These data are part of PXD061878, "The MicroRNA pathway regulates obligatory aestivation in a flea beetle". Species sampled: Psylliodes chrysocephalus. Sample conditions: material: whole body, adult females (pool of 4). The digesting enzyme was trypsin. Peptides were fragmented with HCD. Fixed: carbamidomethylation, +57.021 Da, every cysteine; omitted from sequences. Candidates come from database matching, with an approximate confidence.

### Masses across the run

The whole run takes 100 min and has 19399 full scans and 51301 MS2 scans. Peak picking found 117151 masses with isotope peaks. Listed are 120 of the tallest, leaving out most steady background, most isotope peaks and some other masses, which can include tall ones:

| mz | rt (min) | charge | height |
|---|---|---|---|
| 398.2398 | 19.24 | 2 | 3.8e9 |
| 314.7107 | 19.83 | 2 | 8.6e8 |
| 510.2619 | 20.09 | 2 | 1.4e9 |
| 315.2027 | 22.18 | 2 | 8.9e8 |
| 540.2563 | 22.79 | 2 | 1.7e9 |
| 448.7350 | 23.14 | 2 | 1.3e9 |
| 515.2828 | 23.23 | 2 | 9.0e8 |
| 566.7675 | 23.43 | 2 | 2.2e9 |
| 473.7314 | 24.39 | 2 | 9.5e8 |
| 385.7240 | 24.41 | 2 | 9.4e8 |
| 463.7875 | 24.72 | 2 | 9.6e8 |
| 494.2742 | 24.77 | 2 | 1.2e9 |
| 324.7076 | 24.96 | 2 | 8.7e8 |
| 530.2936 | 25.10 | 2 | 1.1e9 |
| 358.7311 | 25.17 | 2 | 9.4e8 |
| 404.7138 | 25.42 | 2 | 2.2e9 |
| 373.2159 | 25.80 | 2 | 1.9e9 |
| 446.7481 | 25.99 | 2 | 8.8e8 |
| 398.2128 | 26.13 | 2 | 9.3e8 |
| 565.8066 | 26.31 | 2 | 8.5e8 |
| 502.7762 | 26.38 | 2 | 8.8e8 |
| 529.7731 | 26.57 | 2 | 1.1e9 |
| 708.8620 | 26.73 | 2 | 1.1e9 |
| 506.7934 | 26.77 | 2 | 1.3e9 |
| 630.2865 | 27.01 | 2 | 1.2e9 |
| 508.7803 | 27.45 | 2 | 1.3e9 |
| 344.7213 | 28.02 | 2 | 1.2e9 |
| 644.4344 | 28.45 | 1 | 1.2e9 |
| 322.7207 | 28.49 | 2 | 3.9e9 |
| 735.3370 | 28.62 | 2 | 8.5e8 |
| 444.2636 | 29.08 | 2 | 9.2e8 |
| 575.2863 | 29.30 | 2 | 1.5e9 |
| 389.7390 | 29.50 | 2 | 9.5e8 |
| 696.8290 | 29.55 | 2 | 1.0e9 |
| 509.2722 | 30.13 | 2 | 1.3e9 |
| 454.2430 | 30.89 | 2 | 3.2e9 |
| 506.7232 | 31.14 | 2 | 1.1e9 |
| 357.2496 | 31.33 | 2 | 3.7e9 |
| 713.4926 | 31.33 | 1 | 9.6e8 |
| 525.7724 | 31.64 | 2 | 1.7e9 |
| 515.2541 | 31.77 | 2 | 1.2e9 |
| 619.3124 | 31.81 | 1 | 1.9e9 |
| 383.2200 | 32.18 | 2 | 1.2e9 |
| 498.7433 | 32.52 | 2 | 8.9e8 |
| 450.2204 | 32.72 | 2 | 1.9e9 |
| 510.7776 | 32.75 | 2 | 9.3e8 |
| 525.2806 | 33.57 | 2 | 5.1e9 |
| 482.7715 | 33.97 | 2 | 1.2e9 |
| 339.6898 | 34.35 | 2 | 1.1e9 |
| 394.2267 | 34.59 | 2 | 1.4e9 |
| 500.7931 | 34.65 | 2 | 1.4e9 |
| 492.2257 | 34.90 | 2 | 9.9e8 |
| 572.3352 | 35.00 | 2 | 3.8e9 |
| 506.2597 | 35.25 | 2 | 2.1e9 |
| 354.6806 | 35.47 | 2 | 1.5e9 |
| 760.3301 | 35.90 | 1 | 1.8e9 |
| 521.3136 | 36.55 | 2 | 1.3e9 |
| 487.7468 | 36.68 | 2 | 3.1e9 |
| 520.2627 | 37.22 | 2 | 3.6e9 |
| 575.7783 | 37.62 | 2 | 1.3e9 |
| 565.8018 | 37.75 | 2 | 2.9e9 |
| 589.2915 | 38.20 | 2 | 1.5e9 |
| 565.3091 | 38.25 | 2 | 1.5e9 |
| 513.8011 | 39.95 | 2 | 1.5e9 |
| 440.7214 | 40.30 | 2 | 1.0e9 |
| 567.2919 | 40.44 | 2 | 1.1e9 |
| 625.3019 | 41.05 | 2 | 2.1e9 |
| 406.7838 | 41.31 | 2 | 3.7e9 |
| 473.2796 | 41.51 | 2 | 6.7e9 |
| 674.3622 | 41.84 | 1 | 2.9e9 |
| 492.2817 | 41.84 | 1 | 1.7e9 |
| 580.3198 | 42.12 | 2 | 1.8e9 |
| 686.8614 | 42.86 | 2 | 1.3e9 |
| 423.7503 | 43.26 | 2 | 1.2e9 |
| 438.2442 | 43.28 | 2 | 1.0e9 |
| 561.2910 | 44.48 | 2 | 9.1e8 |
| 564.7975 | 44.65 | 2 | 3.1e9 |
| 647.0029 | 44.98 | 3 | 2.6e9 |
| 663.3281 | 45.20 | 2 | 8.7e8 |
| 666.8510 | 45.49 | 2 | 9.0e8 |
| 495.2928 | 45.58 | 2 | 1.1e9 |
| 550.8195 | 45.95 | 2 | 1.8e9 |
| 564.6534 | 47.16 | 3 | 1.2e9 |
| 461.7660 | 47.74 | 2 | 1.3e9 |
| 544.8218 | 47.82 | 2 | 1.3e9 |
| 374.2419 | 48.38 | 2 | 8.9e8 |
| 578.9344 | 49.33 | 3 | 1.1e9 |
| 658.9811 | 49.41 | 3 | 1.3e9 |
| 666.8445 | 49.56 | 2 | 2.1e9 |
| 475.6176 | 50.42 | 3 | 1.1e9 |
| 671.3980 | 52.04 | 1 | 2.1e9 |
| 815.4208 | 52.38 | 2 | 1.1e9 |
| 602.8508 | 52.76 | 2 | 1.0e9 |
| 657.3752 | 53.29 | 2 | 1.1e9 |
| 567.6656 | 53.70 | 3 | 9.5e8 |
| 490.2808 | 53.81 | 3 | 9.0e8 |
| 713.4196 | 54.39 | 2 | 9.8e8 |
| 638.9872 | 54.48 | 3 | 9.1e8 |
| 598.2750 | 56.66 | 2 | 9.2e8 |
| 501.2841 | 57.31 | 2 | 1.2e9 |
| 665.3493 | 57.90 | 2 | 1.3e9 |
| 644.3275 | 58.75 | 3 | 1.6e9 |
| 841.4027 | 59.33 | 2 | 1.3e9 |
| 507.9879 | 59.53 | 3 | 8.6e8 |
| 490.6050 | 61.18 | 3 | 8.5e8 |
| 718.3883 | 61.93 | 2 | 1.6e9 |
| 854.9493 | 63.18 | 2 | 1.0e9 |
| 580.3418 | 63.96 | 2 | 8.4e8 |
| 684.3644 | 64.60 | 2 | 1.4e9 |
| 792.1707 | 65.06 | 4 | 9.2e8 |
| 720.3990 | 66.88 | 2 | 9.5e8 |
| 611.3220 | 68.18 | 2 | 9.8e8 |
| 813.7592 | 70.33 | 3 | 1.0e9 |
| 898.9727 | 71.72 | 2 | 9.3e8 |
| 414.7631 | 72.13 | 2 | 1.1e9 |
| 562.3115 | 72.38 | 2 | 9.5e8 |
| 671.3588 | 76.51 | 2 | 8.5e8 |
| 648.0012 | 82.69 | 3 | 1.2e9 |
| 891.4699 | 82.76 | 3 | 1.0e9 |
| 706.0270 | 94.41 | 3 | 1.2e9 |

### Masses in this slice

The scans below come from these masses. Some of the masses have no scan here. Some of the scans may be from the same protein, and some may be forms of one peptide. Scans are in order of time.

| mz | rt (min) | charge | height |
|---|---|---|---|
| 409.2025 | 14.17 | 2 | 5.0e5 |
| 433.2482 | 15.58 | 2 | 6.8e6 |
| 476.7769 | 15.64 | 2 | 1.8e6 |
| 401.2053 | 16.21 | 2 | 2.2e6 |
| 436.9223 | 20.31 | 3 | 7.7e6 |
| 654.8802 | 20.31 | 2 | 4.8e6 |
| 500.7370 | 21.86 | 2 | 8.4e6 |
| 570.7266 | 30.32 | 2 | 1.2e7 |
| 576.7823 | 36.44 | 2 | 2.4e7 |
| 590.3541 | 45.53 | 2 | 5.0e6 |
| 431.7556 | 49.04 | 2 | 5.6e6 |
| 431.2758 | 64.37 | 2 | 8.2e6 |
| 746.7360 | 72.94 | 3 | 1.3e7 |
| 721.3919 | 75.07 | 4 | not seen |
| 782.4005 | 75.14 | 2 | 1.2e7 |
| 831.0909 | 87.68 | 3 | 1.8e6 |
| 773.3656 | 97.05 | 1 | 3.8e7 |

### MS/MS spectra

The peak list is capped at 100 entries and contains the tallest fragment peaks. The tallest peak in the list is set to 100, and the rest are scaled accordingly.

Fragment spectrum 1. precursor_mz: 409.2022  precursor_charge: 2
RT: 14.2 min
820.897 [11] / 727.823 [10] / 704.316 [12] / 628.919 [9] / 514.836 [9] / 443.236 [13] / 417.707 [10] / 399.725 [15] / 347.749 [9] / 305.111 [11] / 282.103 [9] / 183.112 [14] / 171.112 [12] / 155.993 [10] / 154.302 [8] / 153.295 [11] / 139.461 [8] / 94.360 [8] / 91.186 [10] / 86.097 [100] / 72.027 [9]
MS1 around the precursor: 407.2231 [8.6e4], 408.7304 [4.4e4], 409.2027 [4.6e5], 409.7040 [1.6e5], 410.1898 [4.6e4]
Proposed peptides:
* LGGM[Oxidation]GGGPR, probability 90%
What each peak is: immonium L/I 86.097, b2 171.112, y5 443.236, y8 704.316

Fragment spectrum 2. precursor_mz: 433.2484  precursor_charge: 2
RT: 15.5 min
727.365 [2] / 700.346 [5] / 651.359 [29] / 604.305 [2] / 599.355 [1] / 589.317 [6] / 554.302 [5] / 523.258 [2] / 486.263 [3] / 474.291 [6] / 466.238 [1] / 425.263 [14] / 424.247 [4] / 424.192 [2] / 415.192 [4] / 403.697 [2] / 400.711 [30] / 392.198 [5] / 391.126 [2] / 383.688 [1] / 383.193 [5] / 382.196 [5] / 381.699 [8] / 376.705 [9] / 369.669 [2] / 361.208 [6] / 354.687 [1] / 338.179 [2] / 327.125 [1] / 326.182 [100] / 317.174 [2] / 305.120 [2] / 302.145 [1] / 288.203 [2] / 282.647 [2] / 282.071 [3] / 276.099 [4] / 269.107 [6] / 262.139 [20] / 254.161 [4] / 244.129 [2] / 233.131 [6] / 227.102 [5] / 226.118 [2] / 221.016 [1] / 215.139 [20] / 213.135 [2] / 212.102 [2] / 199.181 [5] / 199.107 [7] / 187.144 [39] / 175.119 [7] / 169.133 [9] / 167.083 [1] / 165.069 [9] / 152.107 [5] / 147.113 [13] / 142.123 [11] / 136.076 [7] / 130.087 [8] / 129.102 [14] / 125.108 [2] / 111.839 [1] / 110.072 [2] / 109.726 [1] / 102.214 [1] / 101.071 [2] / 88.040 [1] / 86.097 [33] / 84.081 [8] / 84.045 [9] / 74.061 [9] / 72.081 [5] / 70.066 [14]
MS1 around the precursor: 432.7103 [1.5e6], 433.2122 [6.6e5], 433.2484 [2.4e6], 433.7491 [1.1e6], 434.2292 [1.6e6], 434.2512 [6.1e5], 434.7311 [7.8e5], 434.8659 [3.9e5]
Proposed peptides:
* LTPEHLR, probability 99%
What each peak is: immonium P 70.066, immonium T 74.061, immonium E-H2O 84.045, immonium L/I 86.097, immonium H 110.072, y1 175.119, a2 187.144, int. TP 199.107, b2 215.139, int. PE 227.102, y2 288.203, y5-H2O²⁺ 317.174, y5²⁺ 326.182, y6²⁺ 376.705, p-H2O²⁺ 424.247, y3 425.263, y4 554.302, y5 651.359
Apparently also in the isolation window: M[Oxidation]QDLVDK [z=2] - y1 147.113, y2 262.139, b2 276.099, y3 361.208, b3 391.126, y4 474.291, y5 589.317

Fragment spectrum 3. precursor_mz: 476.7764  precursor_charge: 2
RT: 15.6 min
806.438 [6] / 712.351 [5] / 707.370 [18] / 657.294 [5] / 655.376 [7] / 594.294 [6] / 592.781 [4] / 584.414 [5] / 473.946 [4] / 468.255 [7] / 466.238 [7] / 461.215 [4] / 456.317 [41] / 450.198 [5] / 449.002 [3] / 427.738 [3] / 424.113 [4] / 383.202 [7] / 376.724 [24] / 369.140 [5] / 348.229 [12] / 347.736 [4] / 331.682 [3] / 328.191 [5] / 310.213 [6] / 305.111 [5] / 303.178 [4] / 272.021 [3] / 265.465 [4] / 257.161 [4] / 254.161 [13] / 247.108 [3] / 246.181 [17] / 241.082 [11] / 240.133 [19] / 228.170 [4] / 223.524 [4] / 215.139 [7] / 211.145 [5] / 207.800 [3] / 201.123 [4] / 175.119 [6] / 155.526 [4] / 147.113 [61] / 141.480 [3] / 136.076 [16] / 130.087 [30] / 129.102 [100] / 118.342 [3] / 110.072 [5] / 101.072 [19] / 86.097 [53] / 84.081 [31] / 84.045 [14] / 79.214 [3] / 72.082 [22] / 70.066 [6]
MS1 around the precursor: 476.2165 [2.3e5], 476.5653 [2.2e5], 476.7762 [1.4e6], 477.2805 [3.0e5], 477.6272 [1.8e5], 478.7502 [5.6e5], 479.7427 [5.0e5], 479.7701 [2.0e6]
Proposed peptides:
* [Gln->pyro-Glu]-QEQKPIVK, probability 99%
What each peak is: immonium P 70.066, immonium V 72.082, a1 84.045, immonium K-NH3 84.081, immonium L/I 86.097, immonium Q 101.072, y1-H2O 129.102, y1-NH3 130.087, y1 147.113, int. PI 211.145, y2-H2O 228.170, b2 241.082, y2 246.181, int. QK 257.161, int. PIV 310.213, y6-NH3²⁺ 348.229, b3 369.140, y4 456.317, y5 584.414, b6 707.370, b7 806.438

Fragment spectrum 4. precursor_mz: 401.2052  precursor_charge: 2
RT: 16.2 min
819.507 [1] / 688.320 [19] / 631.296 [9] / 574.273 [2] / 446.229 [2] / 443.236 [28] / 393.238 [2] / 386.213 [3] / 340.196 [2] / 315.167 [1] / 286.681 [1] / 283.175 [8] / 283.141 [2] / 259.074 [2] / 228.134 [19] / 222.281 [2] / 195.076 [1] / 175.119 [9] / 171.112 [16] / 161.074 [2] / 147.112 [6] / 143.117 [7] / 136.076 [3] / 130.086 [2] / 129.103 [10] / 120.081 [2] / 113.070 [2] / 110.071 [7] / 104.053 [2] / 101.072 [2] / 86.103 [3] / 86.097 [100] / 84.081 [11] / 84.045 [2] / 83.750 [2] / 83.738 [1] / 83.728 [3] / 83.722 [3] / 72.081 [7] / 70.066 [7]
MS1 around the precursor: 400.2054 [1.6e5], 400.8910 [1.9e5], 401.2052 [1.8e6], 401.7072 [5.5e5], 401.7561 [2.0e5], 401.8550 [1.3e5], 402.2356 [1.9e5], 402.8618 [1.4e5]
Relative to scan 1, this peptide measures about 15.99 Da lighter. The peaks in common include that scan's b2 and y5. Shifted by that mass: scan 1's y8 to 688.320.
Proposed peptides:
* LGGMGGGPR, probability 99%
What each peak is: immonium P 70.066, immonium L/I 86.097, immonium M 104.053, a2 143.117, b2 171.112, y1 175.119, b3 228.134, y4 386.213, y5 443.236, y6 574.273, y7 631.296, y8 688.320

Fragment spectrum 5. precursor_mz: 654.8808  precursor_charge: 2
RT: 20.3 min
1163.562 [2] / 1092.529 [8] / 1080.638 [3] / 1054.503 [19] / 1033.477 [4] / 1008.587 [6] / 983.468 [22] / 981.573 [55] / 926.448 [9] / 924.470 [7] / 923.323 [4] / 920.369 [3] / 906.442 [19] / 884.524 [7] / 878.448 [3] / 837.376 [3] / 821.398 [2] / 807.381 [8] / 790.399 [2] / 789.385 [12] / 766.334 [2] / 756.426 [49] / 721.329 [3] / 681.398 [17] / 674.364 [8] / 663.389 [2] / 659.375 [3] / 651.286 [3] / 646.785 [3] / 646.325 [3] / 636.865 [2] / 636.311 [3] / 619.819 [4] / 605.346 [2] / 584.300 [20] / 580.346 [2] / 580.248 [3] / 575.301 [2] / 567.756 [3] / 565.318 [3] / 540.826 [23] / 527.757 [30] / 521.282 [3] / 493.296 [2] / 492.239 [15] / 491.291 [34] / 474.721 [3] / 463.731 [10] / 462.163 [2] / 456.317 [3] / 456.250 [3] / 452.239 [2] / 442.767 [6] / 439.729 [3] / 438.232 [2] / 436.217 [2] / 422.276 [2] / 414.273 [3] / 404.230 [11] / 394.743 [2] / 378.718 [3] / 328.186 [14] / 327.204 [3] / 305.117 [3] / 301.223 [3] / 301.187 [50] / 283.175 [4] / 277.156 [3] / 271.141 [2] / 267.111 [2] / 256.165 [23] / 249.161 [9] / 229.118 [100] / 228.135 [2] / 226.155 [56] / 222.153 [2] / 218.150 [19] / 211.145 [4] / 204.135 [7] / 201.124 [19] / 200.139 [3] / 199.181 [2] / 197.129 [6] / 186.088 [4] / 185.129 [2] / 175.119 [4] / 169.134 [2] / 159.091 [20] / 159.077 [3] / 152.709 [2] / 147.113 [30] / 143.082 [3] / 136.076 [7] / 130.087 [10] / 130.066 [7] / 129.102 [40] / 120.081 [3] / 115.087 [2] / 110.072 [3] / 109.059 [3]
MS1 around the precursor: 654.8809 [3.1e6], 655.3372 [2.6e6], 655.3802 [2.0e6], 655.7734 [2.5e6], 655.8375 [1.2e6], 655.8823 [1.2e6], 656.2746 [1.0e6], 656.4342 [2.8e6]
Proposed peptides:
* VEVPKPVASTPGK, probability 99%
What each peak is: y1-H2O 129.102, y1-NH3 130.087, y1 147.113, int. AS 159.077, int. VP-CO 169.134, int. VP 197.129, a2 201.124, y2 204.135, int. PK 226.155, b2 229.118, y3-H2O 283.175, y3 301.187, b3 328.186, y8²⁺ 378.718, int. VPKP 422.276, y9²⁺ 442.767, y10²⁺ 491.291, y11²⁺ 540.826, int. PKPVAS 580.346, y12²⁺ 605.346, y7 659.375, y8 756.426, y9 884.524, y10 981.573, b10 1008.587, y11 1080.638
Apparently also in the isolation window: AAIAGHDGNVWAK [z=2] - b2 143.082, y2 218.150, b3 256.165, b4 327.204, y3 404.230, b6 521.282, b7 636.311, y6 674.364, y7 789.385, b9 807.381, b10 906.442, y8 926.448, y9 983.468, y10 1054.503, b11 1092.529, b12 1163.562

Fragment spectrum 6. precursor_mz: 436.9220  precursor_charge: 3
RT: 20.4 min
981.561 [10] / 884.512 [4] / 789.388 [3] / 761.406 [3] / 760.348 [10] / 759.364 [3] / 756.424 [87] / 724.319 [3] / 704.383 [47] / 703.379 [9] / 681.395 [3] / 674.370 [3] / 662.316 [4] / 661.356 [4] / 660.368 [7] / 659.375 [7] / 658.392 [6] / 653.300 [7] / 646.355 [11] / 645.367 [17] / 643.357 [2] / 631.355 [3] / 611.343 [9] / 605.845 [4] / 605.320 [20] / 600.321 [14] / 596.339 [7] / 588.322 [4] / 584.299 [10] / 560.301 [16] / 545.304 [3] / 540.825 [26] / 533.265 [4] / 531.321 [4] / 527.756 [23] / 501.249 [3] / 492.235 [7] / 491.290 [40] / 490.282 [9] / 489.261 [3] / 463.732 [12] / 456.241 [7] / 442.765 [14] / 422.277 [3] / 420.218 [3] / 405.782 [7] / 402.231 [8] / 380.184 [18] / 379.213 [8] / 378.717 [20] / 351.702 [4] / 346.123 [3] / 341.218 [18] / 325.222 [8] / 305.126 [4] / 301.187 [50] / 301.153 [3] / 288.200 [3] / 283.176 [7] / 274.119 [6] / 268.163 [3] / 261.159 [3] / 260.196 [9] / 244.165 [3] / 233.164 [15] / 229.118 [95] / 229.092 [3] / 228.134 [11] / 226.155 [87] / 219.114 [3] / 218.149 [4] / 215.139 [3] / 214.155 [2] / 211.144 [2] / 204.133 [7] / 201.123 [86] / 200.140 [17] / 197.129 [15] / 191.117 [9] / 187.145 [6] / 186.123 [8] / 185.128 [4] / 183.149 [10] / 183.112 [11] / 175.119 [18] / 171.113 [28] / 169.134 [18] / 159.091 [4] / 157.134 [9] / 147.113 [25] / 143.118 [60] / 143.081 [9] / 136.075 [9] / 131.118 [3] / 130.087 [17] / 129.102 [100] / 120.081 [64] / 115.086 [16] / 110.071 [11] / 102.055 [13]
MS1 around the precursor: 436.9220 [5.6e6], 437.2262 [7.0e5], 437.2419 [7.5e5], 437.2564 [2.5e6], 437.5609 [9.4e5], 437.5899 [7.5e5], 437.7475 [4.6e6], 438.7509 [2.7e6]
Same neutral mass as scan 5, in a different charge state and at about the same time. Recurring here: scan 5's y7, y8, y8²⁺, y9, y9²⁺, y10, y10²⁺ and y11²⁺.
Proposed peptides:
* VEVPKPVASTPGK, probability 99%
What each peak is: immonium E 102.055, y1-H2O 129.102, y1-NH3 130.087, y1 147.113, y2-H2O 186.123, a2 201.123, y2 204.133, b2 229.118, b5-H2O²⁺ 268.163, y3-H2O 283.176, y3 301.187, int. VPK 325.222, y8²⁺ 378.717, y4 402.231, int. VPKP 422.277, y9²⁺ 442.765, y5 489.261, y10²⁺ 491.290, y11²⁺ 540.825, y6 560.301, y12-H2O²⁺ 596.339, y7 659.375, y8 756.424, y9 884.512, y10 981.561

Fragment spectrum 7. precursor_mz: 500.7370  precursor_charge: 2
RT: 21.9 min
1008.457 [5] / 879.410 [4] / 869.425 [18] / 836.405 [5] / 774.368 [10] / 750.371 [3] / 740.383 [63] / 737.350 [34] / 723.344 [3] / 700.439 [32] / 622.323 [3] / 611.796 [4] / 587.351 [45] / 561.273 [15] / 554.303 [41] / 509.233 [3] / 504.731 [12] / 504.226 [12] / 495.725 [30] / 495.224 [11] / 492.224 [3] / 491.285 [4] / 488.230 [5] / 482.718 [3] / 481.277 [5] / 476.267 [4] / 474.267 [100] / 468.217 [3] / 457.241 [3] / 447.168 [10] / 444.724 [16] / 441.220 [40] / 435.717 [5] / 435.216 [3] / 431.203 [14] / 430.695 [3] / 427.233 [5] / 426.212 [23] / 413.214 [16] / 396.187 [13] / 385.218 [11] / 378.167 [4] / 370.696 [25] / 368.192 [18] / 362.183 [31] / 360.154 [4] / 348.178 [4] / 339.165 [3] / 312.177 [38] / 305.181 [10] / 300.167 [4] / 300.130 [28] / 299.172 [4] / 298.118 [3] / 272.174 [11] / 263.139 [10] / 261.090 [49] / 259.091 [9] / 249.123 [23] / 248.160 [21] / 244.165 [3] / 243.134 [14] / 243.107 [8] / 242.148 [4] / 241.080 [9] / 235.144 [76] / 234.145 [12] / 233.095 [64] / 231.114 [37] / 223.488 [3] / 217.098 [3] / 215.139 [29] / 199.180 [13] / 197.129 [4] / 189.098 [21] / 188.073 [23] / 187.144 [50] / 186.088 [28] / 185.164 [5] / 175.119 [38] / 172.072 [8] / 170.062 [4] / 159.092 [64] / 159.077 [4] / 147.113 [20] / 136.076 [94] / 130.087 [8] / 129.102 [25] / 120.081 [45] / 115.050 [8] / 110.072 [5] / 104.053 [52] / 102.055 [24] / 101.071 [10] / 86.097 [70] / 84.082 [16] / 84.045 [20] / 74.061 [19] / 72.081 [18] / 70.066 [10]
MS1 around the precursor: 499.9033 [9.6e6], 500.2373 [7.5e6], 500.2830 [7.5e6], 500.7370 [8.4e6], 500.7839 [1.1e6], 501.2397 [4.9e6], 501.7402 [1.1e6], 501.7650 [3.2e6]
Proposed peptides:
* MEWIEHR, probability 99%
What each peak is: immonium E-H2O 84.045, immonium L/I 86.097, immonium E 102.055, immonium M 104.053, immonium H 110.072, immonium W 159.092, y1 175.119, a2 233.095, b2 261.090, y2 312.177, y5-NH3²⁺ 362.183, y5²⁺ 370.696, y6-H2O²⁺ 426.212, y6²⁺ 435.216, y3 441.220, b3 447.168, p-NH3²⁺ 492.224, y4 554.303, y5 740.383, y6 869.425
Apparently also in the isolation window: YVDMSVASK [z=2] - y1 147.113, y2 234.145, b2 263.139, y3 305.181, b3 378.167, y5 491.285, y6 622.323, y7 737.350

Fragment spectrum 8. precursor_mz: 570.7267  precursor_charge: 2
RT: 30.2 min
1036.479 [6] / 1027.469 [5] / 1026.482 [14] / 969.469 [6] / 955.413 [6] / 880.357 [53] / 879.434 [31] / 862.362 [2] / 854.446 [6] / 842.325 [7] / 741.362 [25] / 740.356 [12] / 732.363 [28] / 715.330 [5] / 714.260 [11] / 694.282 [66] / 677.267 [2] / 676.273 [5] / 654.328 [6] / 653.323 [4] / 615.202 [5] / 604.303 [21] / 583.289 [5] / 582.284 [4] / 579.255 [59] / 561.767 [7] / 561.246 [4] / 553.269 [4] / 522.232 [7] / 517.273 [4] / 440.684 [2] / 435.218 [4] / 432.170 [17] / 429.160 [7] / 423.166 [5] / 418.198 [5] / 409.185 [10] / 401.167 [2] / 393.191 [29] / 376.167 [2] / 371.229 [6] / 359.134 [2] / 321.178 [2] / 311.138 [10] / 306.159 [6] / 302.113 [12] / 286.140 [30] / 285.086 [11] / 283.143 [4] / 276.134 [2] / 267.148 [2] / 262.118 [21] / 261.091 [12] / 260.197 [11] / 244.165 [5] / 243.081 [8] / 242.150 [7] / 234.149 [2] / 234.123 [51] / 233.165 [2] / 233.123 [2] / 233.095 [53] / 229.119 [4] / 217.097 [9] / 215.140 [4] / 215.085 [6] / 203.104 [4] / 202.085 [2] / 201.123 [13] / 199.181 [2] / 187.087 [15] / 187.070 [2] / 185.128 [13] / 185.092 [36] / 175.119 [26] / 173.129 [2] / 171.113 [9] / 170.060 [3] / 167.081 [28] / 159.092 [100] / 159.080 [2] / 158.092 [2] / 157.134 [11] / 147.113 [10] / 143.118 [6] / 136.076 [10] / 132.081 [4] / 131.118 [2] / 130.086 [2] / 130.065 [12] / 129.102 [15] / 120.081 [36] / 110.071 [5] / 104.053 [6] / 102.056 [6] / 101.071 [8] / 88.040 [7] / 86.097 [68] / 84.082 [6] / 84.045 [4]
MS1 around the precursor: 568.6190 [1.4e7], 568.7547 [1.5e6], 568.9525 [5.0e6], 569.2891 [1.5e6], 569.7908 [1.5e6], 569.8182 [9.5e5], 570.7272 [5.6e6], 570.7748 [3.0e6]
Proposed peptides:
* EMWDGESMR, probability 99%
What each peak is: immonium E-H2O 84.045, immonium D 88.040, a1 102.056, immonium M 104.053, y1-NH3 158.092, immonium W 159.092, y1 175.119, a2 233.095, b2-H2O 243.081, b2 261.091, y2 306.159, int. WDG 359.134, y3-NH3 376.167, y3 393.191, b3-H2O 429.160, y7-NH3²⁺ 432.170, y7²⁺ 440.684, y4 522.232, y5-H2O 561.246, y5 579.255, y6-H2O 676.273, y6 694.282, y7 880.357
Apparently also in the isolation window: LGDISAFNSSK [z=2] - y1 147.113, b2 171.113, b3 286.140, y3 321.178, y4 435.218, y5 582.284, y6 653.323, y7 740.356

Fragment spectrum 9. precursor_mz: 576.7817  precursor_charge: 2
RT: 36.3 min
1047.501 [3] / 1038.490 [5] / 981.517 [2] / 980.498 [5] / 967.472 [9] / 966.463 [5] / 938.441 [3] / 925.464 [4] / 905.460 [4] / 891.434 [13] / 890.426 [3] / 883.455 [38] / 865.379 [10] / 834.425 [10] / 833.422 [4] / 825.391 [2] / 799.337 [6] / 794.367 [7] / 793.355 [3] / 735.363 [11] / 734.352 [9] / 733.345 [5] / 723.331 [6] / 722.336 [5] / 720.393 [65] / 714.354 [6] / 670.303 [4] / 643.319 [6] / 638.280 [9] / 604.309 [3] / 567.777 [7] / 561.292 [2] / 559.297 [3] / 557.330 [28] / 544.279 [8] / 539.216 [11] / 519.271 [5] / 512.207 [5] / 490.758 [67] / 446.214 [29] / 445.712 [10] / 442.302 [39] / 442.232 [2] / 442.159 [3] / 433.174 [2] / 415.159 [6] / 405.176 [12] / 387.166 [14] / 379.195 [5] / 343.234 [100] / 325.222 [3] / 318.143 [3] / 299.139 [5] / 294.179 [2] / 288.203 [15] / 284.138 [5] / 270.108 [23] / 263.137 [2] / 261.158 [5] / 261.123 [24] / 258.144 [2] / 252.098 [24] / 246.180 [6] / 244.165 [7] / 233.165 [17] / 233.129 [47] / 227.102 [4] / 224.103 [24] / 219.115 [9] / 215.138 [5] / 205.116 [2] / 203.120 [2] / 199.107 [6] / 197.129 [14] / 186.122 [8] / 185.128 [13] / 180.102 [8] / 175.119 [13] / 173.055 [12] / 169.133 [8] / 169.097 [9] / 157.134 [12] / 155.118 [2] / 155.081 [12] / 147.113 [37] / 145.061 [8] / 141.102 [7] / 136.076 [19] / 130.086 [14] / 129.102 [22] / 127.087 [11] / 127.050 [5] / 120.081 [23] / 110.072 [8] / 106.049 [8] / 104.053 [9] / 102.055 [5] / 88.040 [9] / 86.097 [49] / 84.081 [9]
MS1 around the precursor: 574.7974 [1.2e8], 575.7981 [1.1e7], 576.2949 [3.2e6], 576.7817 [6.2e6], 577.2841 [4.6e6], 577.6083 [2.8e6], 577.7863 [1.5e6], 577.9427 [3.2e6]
Proposed peptides:
* DGPYYDVPVK, probability 99%
What each peak is: immonium K-NH3 84.081, a1 88.040, int. GP-CO 127.087, y1-H2O 129.102, y1-NH3 130.086, immonium Y 136.076, a2 145.061, y1 147.113, int. GP 155.081, int. VP-CO 169.133, b2 173.055, int. VP 197.129, int. PY-CO 233.129, y2 246.180, b3-H2O 252.098, int. PY 261.123, b3 270.108, int. GPY 318.143, y3-H2O 325.222, y3 343.234, a4 405.176, b4-H2O 415.159, b4 433.174, int. YYD 442.159, y7²⁺ 442.232, y4 442.302, y8²⁺ 490.758, y9²⁺ 519.271, int. PYYD 539.216, y5 557.330, p-H2O²⁺ 567.777, int. PYYDV 638.280, y6 720.393, y7 883.455

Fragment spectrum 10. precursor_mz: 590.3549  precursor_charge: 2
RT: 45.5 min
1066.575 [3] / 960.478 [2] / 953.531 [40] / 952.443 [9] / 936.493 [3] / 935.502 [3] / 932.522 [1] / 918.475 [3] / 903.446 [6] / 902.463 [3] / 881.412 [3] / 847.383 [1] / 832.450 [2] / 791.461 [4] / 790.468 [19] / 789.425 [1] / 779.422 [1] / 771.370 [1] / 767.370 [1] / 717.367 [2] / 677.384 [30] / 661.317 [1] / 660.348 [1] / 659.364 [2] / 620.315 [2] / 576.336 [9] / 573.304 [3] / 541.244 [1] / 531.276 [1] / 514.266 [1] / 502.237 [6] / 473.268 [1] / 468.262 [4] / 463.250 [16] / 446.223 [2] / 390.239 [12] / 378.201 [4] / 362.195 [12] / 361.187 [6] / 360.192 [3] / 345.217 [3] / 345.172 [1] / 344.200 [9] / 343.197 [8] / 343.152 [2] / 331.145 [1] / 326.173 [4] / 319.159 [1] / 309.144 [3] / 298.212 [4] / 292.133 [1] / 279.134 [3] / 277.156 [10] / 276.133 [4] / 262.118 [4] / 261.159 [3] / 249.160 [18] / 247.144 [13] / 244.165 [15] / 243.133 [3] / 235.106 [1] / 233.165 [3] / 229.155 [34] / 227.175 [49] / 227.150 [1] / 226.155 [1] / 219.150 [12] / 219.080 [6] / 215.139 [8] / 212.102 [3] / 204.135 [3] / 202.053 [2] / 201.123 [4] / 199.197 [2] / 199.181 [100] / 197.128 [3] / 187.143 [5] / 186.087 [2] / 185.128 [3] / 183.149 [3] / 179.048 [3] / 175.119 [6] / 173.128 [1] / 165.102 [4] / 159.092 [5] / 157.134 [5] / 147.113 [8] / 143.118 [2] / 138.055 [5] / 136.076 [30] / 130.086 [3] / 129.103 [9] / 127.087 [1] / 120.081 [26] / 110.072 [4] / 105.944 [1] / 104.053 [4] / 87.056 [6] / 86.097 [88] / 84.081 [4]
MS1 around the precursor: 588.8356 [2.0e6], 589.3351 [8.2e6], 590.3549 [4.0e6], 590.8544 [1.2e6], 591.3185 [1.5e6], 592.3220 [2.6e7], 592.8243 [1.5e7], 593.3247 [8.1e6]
Proposed peptides:
* LIYLTITNTK, probability 99%
What each peak is: immonium K-NH3 84.081, immonium L/I 86.097, immonium N 87.056, y1-H2O 129.103, y1-NH3 130.086, immonium Y 136.076, y1 147.113, int. LT-CO 187.143, int. LT-H2O 197.128, a2 199.181, int. LT 215.139, b2 227.175, int. IY-CO 249.160, int. IY 277.156, int. YLT-H2O 360.192, int. YLT 378.201, b3 390.239, y4-NH3 446.223, y4 463.250, y8-H2O²⁺ 468.262, y5 576.336, y6 677.384, y7 790.468, y8 953.531

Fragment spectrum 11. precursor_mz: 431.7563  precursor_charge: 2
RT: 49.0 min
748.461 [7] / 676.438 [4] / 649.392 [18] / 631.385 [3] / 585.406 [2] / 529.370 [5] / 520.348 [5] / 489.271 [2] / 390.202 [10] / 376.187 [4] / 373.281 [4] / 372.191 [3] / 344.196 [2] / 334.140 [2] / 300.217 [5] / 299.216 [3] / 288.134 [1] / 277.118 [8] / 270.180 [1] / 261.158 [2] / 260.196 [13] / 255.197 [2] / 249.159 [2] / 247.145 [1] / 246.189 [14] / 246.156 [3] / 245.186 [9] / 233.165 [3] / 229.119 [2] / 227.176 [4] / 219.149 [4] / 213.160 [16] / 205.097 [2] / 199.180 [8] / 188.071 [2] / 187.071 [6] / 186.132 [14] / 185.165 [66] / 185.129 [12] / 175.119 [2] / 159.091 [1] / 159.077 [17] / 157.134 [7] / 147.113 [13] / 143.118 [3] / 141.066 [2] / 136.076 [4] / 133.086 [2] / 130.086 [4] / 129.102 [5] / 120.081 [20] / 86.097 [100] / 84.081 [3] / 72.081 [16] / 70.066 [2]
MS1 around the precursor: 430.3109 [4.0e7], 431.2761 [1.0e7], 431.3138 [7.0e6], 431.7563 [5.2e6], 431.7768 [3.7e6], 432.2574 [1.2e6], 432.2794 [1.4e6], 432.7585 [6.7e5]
Proposed peptides:
* DAFVGLIK, probability 70%
* other, probability 30%
What each peak is: immonium V 72.081, immonium K-NH3 84.081, immonium L/I 86.097, immonium F 120.081, y1-H2O 129.102, y1-NH3 130.086, y1 147.113, a2 159.077, b2 187.071, int. LI-CO 199.180, int. FV-CO 219.149, int. LI 227.176, int. FV 247.145, y2 260.196, int. VGL 270.180, b3 334.140, y3 373.281, y5 529.370, y6 676.438
Apparently also in the isolation window: LVEFLIK [z=2] - b2 213.160, b4 489.271, y4 520.348, y5 649.392, y6 748.461

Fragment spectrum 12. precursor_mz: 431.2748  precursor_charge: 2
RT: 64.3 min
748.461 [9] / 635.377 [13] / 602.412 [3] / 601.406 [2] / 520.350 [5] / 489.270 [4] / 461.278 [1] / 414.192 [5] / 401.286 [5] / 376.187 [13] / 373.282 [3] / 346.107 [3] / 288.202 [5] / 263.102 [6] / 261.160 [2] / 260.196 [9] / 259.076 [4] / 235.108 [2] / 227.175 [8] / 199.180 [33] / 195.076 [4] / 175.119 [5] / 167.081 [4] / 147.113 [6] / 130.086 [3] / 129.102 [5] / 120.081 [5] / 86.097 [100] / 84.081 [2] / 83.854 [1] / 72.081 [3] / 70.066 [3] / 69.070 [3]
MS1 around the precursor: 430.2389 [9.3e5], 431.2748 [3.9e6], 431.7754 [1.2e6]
Proposed peptides:
* ILDFLLK, probability 99%
What each peak is: immonium K-NH3 84.081, immonium L/I 86.097, immonium F 120.081, y1-H2O 129.102, y1-NH3 130.086, y1 147.113, a2 199.180, b2 227.175, int. DF-CO 235.108, y2 260.196, int. FL 261.160, int. DF 263.102, y3 373.282, int. LDF 376.187, a4 461.278, b4 489.270, y4 520.350, y5 635.377, y6 748.461

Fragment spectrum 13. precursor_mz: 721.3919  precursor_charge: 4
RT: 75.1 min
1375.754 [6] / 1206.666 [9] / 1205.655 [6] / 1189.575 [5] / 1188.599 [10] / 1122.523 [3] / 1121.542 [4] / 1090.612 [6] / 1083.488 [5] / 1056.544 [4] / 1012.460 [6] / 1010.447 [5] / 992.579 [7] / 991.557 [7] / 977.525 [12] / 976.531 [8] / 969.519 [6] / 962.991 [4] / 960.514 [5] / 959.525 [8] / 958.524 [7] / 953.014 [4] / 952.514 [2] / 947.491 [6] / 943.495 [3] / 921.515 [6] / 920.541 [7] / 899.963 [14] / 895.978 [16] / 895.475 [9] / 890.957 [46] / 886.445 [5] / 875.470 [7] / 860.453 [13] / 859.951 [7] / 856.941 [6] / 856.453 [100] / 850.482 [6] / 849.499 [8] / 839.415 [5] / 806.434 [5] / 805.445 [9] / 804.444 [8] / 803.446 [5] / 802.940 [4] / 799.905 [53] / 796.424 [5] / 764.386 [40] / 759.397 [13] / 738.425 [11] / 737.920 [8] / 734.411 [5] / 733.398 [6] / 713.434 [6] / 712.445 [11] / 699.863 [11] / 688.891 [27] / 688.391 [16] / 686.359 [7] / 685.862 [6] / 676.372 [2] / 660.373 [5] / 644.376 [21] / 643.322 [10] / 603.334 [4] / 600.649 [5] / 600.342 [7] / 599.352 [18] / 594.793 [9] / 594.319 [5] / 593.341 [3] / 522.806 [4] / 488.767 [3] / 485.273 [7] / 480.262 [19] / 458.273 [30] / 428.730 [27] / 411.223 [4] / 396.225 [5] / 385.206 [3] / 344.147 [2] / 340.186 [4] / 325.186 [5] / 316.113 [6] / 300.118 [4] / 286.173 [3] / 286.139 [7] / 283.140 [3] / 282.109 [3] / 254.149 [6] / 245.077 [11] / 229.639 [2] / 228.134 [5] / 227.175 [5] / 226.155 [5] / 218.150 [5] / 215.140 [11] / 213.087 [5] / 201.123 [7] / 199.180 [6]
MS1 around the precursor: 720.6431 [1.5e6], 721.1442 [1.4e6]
Proposed peptides:
* LLEEHAIHMNPLEALSILPDSVPVSR with an M+2 precursor, probability 99%
What each peak is: a2 199.180, int. LS 201.123, int. PD 213.087, b2 227.175, y4²⁺ 229.639, int. PDS-H2O 282.109, int. PDS 300.118, int. NPL 325.186, int. PLE 340.186, int. PLEA 411.223, y8²⁺ 428.730, y4 458.273, y9²⁺ 485.273, b10²⁺ 594.793, b11²⁺ 643.322, y6 644.376, b12²⁺ 699.863, y14-NH3²⁺ 733.398, y7 759.397, b13²⁺ 764.386, b14²⁺ 799.905, b7 806.434, y8-NH3 839.415, y8 856.453, b16-H2O²⁺ 890.957, b16²⁺ 899.963, b8 943.495, b17-H2O²⁺ 947.491, y9-NH3 952.514, y18-H2O²⁺ 960.514, b9-H2O 1056.544, b10 1188.599

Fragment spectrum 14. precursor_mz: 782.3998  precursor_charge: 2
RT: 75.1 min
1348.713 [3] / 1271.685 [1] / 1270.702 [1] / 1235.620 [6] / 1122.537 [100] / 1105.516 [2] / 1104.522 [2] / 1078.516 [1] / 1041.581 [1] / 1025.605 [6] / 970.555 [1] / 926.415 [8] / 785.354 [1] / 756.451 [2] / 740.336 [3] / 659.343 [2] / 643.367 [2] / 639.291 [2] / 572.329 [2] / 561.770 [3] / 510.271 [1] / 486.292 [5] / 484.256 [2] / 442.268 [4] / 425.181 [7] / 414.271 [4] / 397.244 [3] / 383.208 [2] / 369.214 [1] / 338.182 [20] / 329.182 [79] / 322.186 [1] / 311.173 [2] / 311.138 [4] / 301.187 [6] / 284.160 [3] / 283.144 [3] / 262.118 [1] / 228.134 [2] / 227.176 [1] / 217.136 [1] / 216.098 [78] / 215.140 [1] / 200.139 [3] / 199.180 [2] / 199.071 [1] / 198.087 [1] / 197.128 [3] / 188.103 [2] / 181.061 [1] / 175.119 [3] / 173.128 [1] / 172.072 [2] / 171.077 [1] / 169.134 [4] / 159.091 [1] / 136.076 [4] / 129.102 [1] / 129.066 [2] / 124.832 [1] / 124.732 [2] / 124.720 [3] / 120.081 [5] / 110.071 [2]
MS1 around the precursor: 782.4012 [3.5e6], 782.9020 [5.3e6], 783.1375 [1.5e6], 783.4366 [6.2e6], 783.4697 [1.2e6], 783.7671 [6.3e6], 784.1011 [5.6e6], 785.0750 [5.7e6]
Proposed peptides:
* TNLIPVWTWDYR, probability 99%
What each peak is: immonium Y 136.076, immonium W 159.091, int. PV-CO 169.134, y1 175.119, a2 188.103, int. PV 197.128, b2-H2O 198.087, b2-NH3 199.071, int. LI-CO 199.180, int. NL-CO 200.139, b2 216.098, int. LI 227.176, int. NL 228.134, a3 301.187, b3-H2O 311.173, b3 329.182, y2 338.182, int. PVW 383.208, a4 414.271, b4 442.268, int. PVWT 484.256, y8²⁺ 561.770, y4 639.291, y5 740.336, y6 926.415, y8-H2O 1104.522, y8-NH3 1105.516, y8 1122.537, y9 1235.620, y10 1348.713

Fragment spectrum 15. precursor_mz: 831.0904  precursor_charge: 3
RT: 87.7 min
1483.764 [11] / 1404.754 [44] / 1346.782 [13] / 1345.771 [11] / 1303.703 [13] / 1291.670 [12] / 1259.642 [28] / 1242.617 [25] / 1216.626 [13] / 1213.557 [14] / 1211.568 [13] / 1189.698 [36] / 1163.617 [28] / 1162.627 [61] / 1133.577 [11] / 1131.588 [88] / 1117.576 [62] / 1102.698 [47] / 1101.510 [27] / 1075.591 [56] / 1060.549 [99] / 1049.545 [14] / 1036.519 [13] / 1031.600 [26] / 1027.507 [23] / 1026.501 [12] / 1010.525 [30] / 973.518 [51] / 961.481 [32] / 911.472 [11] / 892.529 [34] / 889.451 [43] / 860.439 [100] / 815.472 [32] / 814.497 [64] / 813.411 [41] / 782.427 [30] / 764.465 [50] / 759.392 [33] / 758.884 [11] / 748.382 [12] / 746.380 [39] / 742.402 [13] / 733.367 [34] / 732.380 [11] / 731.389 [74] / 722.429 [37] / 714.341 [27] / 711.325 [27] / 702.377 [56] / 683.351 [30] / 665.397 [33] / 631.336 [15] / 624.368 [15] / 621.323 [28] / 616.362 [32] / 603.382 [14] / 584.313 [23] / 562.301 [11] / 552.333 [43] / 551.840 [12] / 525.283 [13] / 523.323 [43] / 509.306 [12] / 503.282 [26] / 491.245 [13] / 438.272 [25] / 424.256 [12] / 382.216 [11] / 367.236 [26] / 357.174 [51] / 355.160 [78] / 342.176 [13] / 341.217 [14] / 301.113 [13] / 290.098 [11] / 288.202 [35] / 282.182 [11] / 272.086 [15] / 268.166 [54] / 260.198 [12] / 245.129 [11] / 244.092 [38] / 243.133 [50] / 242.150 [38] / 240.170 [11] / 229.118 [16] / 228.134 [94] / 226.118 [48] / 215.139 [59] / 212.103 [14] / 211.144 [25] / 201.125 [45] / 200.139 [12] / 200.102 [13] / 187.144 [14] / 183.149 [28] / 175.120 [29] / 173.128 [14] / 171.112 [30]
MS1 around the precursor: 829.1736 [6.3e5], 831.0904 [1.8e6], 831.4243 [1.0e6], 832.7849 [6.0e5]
Proposed peptides:
* LNLNEFVSDSLQASIEDLNEIK, probability 99%
What each peak is: a2 200.139, b2 228.134, y2 260.198, int. SDS-H2O 272.086, int. SDS 290.098, b3 341.217, int. NLN 342.176, int. LNE 357.174, y4 503.282, b5 584.313, y5 616.362, y11-H2O²⁺ 621.323, b6-NH3 714.341, y6 731.389, b7-NH3 813.411, y7 860.439, y8 973.518, y9 1060.549, b10-H2O 1101.510, y10 1131.588, y11-NH3 1242.617, y11 1259.642
Apparently also in the isolation window: EVPTELLEVPAVVGVEVELSEAGK [z=3] - b2 229.118, y5 491.245, y7 733.367, b7 782.427, b8 911.472, y9 961.481, y11 1117.576

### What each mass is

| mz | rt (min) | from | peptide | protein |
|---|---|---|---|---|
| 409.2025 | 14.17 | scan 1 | LGGM[Oxidation]GGGPR | C2H2-type domain-containing protein (A0A9P0CY45) |
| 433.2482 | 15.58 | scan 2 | LTPEHLR | C2H2-type domain-containing protein (A0A9P0CY45) |
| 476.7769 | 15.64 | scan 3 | [Gln->pyro-Glu]-QEQKPIVK | C2H2-type domain-containing protein (A0A9P0CY45) |
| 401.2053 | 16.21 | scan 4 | LGGMGGGPR | C2H2-type domain-containing protein (A0A9P0CY45) |
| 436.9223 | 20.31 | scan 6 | VEVPKPVASTPGK | C2H2-type domain-containing protein (A0A9P0CY45) |
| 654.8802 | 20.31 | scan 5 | VEVPKPVASTPGK | C2H2-type domain-containing protein (A0A9P0CY45) |
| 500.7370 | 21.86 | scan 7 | MEWIEHR | C2H2-type domain-containing protein (A0A9P0CY45) |
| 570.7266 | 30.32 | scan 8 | EMWDGESMR | C2H2-type domain-containing protein (A0A9P0CY45) |
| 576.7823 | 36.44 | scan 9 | DGPYYDVPVK | C2H2-type domain-containing protein (A0A9P0CY45) |
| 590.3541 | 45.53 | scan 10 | LIYLTITNTK | Uncharacterized protein (A0A9P0D9N3) |
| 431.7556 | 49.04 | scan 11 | DAFVGLIK (uncertain) | Uncharacterized protein (A0A9P0D9N3), if the peptide is right |
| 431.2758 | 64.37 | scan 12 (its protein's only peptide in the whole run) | ILDFLLK | CNH domain-containing protein (A0A9P0CYL0) (rests on one peptide) |
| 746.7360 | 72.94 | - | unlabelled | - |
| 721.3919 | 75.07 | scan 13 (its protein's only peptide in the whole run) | LLEEHAIHMNPLEALSILPDSVPVSR with an M+2 precursor | CNH domain-containing protein (A0A9P0CYL0) (rests on one peptide) |
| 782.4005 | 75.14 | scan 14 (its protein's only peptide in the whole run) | TNLIPVWTWDYR | Seminal fluid protein (A0A9P0D7P9) (rests on one peptide) |
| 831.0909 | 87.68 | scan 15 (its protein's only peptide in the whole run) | LNLNEFVSDSLQASIEDLNEIK | BSD domain-containing protein (A0A9P0D0U5) (rests on one peptide) |
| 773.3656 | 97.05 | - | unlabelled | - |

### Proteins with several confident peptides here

- Scans 1, 2, 3, 4, 5, 6, 7, 8 and 9: 7 peptides of C2H2-type domain-containing protein (PSYICH_LOCUS9423, A0A9P0CY45). These scans cover residues 6-14, 179-188, 198-206, 308-321 and 520-540 of its 595 residues.
- Scans 12 and 13: 2 peptides of CNH domain-containing protein (PSYICH_LOCUS11107, A0A9P0CYL0). These scans cover residues 570-576 and 738-763 of its 846 residues.